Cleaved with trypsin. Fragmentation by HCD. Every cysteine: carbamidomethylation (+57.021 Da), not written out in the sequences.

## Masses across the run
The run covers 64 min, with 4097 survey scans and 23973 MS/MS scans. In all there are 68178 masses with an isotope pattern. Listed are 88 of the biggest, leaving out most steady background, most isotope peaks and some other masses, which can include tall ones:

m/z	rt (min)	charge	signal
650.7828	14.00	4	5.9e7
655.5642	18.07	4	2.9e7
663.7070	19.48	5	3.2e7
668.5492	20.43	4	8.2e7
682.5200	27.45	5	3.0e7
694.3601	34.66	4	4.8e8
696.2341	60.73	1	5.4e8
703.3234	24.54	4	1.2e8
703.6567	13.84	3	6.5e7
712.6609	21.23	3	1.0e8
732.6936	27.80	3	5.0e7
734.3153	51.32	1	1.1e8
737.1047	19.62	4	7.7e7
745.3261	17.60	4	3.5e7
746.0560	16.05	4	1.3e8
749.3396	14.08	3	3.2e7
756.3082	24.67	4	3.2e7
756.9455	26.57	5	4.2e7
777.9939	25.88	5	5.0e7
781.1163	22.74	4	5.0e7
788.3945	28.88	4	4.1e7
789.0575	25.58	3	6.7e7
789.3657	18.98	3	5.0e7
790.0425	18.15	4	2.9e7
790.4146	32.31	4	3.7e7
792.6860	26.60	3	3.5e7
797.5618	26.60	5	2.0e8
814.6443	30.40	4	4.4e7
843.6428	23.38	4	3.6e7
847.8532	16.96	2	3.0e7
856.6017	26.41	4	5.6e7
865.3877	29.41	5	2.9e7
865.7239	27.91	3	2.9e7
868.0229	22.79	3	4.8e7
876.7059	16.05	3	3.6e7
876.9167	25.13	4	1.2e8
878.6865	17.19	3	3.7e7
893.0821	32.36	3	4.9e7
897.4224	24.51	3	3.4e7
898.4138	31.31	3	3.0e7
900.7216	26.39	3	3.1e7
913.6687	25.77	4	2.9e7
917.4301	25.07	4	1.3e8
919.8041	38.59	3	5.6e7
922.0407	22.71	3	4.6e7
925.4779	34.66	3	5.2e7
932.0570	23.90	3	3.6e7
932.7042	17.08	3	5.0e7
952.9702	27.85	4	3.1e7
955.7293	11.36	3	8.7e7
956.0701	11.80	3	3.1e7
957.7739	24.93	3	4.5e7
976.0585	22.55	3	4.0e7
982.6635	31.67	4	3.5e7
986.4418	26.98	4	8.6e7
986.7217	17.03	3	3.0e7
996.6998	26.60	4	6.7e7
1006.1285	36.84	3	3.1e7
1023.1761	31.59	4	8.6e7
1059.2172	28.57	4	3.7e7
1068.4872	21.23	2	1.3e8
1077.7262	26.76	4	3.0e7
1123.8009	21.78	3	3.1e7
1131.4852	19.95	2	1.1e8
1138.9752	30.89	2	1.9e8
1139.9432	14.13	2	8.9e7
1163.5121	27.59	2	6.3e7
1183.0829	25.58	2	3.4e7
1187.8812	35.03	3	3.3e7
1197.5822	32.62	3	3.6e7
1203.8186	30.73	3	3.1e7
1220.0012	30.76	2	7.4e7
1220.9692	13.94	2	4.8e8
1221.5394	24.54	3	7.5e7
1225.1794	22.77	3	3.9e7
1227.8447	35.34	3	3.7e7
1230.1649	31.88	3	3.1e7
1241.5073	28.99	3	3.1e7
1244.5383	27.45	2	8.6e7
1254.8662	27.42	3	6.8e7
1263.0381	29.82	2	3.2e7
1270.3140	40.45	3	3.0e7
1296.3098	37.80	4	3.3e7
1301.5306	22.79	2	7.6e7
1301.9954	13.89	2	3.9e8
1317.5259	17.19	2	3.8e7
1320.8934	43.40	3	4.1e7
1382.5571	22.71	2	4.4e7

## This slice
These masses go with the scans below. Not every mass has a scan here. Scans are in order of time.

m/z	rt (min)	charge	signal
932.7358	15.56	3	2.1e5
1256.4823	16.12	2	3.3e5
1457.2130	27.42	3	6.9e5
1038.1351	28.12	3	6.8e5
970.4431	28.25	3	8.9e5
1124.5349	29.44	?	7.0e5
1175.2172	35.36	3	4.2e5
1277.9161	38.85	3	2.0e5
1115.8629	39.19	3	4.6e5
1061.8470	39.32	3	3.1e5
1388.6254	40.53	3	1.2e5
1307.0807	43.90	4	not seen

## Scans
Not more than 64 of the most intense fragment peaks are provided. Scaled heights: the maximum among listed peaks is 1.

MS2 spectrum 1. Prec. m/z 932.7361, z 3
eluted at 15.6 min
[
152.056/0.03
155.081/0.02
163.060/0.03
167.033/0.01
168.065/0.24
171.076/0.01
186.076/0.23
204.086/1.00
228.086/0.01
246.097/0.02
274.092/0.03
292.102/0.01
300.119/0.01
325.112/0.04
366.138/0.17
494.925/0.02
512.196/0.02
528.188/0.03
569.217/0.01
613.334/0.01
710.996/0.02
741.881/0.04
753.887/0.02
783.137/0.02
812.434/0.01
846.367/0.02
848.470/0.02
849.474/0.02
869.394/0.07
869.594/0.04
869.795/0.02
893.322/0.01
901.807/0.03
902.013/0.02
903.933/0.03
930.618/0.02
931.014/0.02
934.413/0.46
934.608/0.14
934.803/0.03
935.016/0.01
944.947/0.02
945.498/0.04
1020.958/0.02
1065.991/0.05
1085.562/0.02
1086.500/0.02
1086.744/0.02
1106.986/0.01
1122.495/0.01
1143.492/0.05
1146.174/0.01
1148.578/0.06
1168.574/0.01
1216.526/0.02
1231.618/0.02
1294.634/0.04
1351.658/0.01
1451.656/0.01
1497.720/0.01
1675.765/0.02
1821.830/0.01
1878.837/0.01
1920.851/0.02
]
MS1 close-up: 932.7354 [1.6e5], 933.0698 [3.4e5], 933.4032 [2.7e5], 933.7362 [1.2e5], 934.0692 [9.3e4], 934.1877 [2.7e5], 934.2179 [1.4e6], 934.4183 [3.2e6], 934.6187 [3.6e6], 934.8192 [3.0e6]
Peak annotations: none
Candidate: unassigned

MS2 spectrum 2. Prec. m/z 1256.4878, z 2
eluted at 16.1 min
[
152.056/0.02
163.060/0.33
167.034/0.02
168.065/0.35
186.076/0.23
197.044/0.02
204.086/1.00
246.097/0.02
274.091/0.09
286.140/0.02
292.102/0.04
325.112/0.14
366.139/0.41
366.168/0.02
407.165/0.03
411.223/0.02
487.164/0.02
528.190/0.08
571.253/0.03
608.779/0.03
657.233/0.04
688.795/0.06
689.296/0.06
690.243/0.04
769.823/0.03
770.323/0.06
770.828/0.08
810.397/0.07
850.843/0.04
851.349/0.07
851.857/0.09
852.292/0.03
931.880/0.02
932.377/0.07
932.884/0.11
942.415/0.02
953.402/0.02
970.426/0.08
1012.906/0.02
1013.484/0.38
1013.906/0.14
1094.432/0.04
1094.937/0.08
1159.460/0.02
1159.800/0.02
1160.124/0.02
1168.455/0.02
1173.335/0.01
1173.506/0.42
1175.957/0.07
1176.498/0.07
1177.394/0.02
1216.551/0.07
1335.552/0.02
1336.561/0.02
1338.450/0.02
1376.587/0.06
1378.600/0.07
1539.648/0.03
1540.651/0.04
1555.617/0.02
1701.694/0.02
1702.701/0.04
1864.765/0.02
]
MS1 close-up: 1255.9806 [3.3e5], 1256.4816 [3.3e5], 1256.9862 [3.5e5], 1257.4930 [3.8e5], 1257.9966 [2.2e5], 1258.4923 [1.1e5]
Peak annotations: 411.223: y3; 571.253: y4; 286.140: b3; 168.065: HexNAc-2H2O; 186.076: HexNAc-H2O; 204.086: HexNAc; 366.139: HexHexNAc; 528.190: Hex2HexNAc; 688.795: Y2^2; 769.823: Y3^2; 850.843: Y4^2; 931.880: Y5^2; 970.426: Y0; 1173.506: Y1; 1376.587: Y2; 689.296: Y2^2 isotope; 851.349: Y4^2 isotope; 851.857: Y4^2 2nd isotope
Candidate: DAVNCTYK with an N-glycan of about 1541 Da, composition not settled, taking the precursor as the M+1 isotope peak
Match confidence: 0.90

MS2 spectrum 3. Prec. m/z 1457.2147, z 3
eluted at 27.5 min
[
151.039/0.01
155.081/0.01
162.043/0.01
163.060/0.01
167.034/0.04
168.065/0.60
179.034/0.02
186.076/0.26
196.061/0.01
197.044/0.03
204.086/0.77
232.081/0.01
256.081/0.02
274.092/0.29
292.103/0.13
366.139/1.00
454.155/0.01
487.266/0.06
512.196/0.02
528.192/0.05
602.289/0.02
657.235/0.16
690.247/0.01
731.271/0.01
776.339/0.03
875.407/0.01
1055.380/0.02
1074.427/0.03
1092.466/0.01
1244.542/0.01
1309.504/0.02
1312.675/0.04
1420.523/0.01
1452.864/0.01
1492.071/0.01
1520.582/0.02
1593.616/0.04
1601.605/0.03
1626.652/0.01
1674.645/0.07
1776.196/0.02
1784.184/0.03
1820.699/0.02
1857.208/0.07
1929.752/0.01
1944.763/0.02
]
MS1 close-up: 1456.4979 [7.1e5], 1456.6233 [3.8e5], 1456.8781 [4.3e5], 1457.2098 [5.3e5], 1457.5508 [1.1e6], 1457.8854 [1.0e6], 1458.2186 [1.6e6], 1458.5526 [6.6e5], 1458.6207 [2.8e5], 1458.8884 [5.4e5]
Peak annotations: 487.266: y4; 776.339: y6; 875.407: y7; 1092.466: y9; 1309.504: y11; 1626.652: y14; 1420.523: y12-18; 168.065: HexNAc-2H2O; 186.076: HexNAc-H2O; 204.086: HexNAc; 274.092: NeuAc-H2O; 292.103: NeuAc; 366.139: HexHexNAc; 512.196: HexHexNAcFuc; 528.192: Hex2HexNAc; 657.235: HexHexNAcNeuAc; 1074.427: Y1^2; 1944.763: Y0; 155.081: internal PG
Candidate: GN(+2424.87)FSTEGCGCVCEPGWK
Match confidence: 0.90

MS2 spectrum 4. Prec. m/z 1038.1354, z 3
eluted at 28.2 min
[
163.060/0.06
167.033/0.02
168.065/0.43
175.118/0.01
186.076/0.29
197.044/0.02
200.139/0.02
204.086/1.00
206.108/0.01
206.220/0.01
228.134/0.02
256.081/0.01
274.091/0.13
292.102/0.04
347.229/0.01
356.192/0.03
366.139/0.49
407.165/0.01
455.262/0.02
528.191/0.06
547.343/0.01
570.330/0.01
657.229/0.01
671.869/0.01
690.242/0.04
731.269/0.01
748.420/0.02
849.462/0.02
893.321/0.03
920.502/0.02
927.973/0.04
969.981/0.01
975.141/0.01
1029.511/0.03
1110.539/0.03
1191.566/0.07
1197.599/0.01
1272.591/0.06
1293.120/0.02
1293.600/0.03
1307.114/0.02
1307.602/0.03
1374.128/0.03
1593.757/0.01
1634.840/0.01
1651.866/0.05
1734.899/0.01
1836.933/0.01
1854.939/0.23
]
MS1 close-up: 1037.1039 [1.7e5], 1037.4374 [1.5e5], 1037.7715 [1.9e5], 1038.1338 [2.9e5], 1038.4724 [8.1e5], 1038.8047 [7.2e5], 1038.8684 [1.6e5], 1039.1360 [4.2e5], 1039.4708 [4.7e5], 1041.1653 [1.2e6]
Peak annotations: 347.229: y3; 547.343: y5; 748.420: y7; 849.462: y8; 920.502: y9; 1197.599: y11; 228.134: b2; 356.192: b3; 455.262: b4; 200.139: a2; 168.065: HexNAc-2H2O; 186.076: HexNAc-H2O; 204.086: HexNAc; 366.139: HexHexNAc; 528.191: Hex2HexNAc; 927.973: Y1^2; 1029.511: Y2^2; 1110.539: Y3^2; 1191.566: Y4^2; 1272.591: Y5^2; 1651.866: Y0; 1854.939: Y1
Candidate: NLQVYNATSNSLTVK, glycosylated (about 1461 Da of glycan, composition uncertain)
Match confidence: 0.90

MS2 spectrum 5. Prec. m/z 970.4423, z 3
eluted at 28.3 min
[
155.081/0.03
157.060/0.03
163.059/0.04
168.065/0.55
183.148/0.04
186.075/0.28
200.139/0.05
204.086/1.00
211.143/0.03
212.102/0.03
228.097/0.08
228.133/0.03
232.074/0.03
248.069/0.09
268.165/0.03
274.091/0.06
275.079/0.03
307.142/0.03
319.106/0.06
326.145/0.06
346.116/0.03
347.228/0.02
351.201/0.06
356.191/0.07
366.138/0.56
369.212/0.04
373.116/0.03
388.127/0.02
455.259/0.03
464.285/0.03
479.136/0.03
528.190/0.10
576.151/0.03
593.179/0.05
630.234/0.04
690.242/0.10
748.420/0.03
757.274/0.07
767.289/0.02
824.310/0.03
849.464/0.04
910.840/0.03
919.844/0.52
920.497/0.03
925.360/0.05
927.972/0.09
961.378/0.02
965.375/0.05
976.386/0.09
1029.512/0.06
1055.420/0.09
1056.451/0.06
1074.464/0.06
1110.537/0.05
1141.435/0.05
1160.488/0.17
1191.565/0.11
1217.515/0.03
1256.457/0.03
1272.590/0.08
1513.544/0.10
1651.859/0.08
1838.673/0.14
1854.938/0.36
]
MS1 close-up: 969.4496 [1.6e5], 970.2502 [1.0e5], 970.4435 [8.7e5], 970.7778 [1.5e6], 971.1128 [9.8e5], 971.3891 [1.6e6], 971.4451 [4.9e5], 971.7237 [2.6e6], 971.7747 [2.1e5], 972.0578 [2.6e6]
Peak annotations: 347.228: y3; 748.420: y7; 849.464: y8; 920.497: y9; 228.133: b2; 356.191: b3; 455.259: b4; 200.139: a2; 168.065: HexNAc-2H2O; 186.075: HexNAc-H2O; 204.086: HexNAc; 366.138: HexHexNAc; 528.190: Hex2HexNAc; 927.972: Y1^2; 1029.512: Y2^2; 1110.537: Y3^2; 1191.565: Y4^2; 1272.590: Y5^2; 1651.859: Y0; 1854.938: Y1
Candidate: NLQVYNATSNSLTVK with an N-glycan of about 1257 Da, composition not settled
Match confidence: 0.90

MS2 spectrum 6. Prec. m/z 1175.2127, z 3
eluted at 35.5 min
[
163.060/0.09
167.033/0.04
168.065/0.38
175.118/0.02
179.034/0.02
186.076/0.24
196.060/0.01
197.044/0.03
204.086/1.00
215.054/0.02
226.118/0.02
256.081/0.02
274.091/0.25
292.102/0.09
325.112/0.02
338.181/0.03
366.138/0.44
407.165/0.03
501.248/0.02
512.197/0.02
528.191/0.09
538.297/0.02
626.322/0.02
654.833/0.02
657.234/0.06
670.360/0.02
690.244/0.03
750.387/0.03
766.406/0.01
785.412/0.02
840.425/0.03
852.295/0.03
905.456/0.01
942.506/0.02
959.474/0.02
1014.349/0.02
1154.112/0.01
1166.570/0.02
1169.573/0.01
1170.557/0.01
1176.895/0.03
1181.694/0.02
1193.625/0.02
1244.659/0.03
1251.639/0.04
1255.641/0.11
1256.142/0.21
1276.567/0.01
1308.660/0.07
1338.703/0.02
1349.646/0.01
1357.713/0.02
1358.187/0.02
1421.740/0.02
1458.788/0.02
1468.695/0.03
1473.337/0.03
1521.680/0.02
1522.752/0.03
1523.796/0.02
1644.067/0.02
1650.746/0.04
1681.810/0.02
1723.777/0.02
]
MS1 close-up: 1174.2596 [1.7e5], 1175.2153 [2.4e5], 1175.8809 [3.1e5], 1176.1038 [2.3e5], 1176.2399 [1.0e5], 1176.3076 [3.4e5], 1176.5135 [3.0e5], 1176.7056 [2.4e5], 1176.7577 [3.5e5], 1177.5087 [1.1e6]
Peak annotations: none
Candidate: none found

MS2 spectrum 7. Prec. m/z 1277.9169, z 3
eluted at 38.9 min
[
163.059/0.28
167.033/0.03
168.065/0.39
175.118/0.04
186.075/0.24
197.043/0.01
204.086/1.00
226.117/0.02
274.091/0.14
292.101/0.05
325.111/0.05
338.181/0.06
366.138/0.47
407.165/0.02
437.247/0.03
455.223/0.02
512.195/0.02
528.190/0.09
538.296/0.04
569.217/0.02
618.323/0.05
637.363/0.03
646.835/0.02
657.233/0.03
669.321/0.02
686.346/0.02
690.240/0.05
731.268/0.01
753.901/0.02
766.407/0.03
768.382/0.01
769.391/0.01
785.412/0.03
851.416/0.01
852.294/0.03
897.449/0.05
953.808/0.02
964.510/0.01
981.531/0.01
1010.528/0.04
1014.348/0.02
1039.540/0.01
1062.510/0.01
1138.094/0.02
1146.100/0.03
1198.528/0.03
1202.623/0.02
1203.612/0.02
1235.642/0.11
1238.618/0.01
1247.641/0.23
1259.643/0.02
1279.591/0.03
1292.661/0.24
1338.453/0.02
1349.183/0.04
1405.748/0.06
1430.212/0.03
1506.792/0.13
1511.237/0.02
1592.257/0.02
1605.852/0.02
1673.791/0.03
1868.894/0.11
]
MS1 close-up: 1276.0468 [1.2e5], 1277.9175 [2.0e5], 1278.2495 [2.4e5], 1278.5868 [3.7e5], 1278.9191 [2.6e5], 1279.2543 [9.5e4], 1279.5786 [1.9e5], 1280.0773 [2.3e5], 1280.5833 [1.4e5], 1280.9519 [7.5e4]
Peak annotations: 175.118: y1; 338.181: y2; 437.247: y3; 538.296: y4; 637.363: y5; 766.407: y6; 897.449: y7; 1010.528: y8; 1235.642: y10; 618.323: y10^2; 1292.661: y11; 646.835: y11^2; 1405.748: y12; 1506.792: y13; 753.901: y13^2; 1605.852: y14; 686.346: b7; 785.412: b8; 669.321: b7-17; 768.382: b8-17; 981.531: b10-18; 1039.540: b11-17; 168.065: HexNAc-2H2O; 186.075: HexNAc-H2O; 204.086: HexNAc; 366.138: HexHexNAc; 528.190: Hex2HexNAc; 953.808: Y3^3; 1146.100: Y0^2; 1247.641: Y1^2; 1349.183: Y2^2; 1430.212: Y3^2; 1511.237: Y4^2; 1592.257: Y5^2; 226.117: internal PQ
Candidate: VSVNTANVTLGPQLMEVTVYR with an N-glycan of about 1541 Da, composition not settled
Match confidence: 0.90

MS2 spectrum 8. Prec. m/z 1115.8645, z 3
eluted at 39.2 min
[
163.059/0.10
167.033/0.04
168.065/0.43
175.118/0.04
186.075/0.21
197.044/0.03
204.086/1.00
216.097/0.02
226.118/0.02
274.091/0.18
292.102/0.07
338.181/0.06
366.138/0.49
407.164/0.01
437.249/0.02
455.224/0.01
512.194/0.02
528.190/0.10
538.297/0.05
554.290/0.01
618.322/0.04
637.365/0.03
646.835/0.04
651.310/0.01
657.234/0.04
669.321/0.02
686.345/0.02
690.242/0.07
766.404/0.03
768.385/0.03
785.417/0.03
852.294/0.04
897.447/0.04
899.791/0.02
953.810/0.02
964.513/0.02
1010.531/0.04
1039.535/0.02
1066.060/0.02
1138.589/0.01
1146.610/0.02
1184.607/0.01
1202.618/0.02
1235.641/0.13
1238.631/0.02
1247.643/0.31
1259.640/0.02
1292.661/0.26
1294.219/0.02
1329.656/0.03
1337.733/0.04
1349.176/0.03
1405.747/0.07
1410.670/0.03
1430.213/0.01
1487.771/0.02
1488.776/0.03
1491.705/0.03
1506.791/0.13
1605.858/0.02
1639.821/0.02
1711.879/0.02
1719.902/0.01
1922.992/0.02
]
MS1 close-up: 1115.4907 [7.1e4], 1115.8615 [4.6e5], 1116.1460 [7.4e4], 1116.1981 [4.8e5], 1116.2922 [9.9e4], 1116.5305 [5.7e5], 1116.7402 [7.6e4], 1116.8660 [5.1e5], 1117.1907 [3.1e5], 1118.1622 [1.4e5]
Peak annotations: 175.118: y1; 338.181: y2; 437.249: y3; 538.297: y4; 637.365: y5; 766.404: y6; 897.447: y7; 1010.531: y8; 1138.589: y9; 1235.641: y10; 618.322: y10^2; 1292.661: y11; 646.835: y11^2; 1405.747: y12; 1506.791: y13; 1605.858: y14; 1719.902: y15; 686.345: b7; 785.417: b8; 1488.776: y13-18; 554.290: b6-18; 669.321: b7-17; 768.385: b8-17; 1039.535: b11-17; 168.065: HexNAc-2H2O; 186.075: HexNAc-H2O; 204.086: HexNAc; 366.138: HexHexNAc; 528.190: Hex2HexNAc; 899.791: Y2^3; 953.810: Y3^3; 1247.643: Y1^2; 1349.176: Y2^2; 1430.213: Y3^2; 216.097: internal NT; 226.118: internal PQ
Candidate: VSVNTANVTLGPQLMEVTVYR with an N-glycan of about 1054 Da, composition not settled
Match confidence: 0.90

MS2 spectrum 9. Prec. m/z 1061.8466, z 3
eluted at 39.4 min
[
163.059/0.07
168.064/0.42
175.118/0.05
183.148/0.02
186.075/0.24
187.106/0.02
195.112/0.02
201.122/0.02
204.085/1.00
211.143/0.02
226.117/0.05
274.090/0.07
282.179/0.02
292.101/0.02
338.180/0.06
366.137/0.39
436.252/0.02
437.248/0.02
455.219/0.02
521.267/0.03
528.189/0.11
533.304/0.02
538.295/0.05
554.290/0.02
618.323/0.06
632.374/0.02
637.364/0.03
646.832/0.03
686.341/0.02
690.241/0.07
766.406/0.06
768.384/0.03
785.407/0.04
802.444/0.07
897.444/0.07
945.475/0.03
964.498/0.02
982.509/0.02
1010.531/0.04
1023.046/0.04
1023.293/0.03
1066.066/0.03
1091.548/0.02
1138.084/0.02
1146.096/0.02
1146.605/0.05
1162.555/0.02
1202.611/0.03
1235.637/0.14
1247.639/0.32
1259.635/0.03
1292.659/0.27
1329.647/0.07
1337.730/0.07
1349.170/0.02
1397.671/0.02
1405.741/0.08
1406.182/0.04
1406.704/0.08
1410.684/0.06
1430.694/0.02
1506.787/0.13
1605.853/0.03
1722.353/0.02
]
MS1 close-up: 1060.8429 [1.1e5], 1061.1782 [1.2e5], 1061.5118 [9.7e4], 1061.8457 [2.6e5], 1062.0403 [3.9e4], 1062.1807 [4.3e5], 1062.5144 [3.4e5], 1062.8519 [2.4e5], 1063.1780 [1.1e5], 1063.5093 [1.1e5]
Peak annotations: 175.118: y1; 338.180: y2; 437.248: y3; 538.295: y4; 637.364: y5; 766.406: y6; 897.444: y7; 1010.531: y8; 1235.637: y10; 618.323: y10^2; 1292.659: y11; 646.832: y11^2; 1405.741: y12; 1506.787: y13; 1605.853: y14; 187.106: b2; 686.341: b7; 785.407: b8; 521.267: y4-17; 554.290: b6-18; 768.384: b8-17; 982.509: b10-17; 168.064: HexNAc-2H2O; 186.075: HexNAc-H2O; 204.085: HexNAc; 366.137: HexHexNAc; 528.189: Hex2HexNAc; 1146.096: Y0^2; 1247.639: Y1^2; 1349.170: Y2^2; 201.122: internal VT; 226.117: internal PQ; 1146.605: Y0^2 isotope
Candidate: VSVNTANVTLGPQLMEVTVYR, glycosylated (about 892 Da of glycan, composition uncertain)
Match confidence: 0.90

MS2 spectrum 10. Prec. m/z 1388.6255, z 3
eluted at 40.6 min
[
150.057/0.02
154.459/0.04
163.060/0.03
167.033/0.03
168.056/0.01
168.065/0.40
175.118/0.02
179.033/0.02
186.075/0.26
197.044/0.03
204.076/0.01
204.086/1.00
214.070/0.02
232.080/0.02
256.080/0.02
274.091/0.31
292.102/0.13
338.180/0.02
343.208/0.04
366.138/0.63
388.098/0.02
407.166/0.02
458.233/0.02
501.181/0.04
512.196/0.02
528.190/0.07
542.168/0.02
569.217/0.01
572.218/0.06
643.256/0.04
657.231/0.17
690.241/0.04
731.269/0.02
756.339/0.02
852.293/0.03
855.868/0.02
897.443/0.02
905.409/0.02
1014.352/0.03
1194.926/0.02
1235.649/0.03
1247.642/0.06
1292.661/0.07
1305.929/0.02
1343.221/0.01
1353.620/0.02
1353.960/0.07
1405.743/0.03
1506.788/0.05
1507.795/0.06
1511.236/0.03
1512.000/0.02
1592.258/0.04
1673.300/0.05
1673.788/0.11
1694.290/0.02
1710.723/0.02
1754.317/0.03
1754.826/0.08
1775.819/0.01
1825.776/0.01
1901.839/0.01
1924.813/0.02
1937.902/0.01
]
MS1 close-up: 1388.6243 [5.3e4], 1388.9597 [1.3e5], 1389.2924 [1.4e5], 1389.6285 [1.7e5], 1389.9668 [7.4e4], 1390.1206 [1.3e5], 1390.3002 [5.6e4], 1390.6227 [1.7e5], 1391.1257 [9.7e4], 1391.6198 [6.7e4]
Peak annotations: 175.118: y1; 338.180: y2; 897.443: y7; 1235.649: y10; 1292.661: y11; 1405.743: y12; 1506.788: y13; 1507.795: b15-18; 168.065: HexNAc-2H2O; 186.075: HexNAc-H2O; 204.086: HexNAc; 274.091: NeuAc-H2O; 292.102: NeuAc; 366.138: HexHexNAc; 528.190: Hex2HexNAc; 657.231: HexHexNAcNeuAc; 1247.642: Y1^2; 1511.236: Y4^2; 1592.258: Y5^2
Candidate: VSVNTANVTLGPQLMEVTVYR, glycosylated (about 1873 Da of glycan, composition uncertain)
Match confidence: 0.90

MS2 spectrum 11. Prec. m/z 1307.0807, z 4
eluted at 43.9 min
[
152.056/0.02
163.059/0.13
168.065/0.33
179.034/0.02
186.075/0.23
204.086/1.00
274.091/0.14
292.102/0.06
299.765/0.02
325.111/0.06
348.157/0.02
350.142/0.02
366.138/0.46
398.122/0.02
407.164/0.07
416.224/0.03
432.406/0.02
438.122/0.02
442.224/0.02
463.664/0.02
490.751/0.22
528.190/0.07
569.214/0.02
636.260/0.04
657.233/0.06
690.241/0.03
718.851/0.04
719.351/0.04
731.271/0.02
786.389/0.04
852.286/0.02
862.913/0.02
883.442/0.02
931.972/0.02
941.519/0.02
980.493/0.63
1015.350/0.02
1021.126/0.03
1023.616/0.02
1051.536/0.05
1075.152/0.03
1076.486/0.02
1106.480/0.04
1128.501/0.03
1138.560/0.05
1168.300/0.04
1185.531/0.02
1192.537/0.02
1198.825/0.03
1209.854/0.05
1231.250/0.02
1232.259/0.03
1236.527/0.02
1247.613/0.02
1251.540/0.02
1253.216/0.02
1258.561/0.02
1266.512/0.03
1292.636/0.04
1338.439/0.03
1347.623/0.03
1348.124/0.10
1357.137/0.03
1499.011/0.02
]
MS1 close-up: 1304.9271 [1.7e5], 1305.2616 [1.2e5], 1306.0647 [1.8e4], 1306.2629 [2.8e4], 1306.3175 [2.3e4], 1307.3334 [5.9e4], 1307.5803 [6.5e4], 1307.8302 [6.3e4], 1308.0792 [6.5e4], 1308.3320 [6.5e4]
Peak annotations: 416.224: y4; 786.389: y7; 883.442: y8; 442.224: y8^2; 980.493: y9; 490.751: y9^2; 1051.536: y10; 1138.560: y11; 636.260: b5; 1106.480: b9; 1266.512: b10; 168.065: HexNAc-2H2O; 186.075: HexNAc-H2O; 204.086: HexNAc; 366.138: HexHexNAc; 528.190: Hex2HexNAc; 1231.250: Y1^3; 1347.623: Y2+Fuc^3
Candidate: YNQETPMEICLNGTPALAYLASAPPPLCPSGR, glycosylated (about 1737 Da of glycan, composition uncertain)
Match confidence: 0.90

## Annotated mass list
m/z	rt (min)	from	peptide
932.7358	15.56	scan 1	not assigned
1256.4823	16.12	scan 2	DAVNCTYK carrying about 1541 Da of N-glycan of unsettled composition, taking the precursor as the M+1 isotope peak
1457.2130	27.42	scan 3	GN(+2424.87)FSTEGCGCVCEPGWK
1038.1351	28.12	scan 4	NLQVYNATSNSLTVK plus an N-glycan near 1461 Da; its composition is open
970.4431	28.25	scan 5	NLQVYNATSNSLTVK carrying about 1257 Da of N-glycan of unsettled composition
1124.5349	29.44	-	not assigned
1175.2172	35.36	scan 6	not assigned
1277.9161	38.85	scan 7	VSVNTANVTLGPQLMEVTVYR carrying about 1541 Da of N-glycan of unsettled composition
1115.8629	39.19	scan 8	VSVNTANVTLGPQLMEVTVYR plus an N-glycan near 1054 Da; its composition is open
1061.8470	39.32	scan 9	VSVNTANVTLGPQLMEVTVYR, glycosylated (about 892 Da of glycan, composition uncertain)
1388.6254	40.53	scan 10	VSVNTANVTLGPQLMEVTVYR carrying about 1873 Da of N-glycan of unsettled composition
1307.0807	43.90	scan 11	YNQETPMEICLNGTPALAYLASAPPPLCPSGR plus an N-glycan near 1737 Da; its composition is open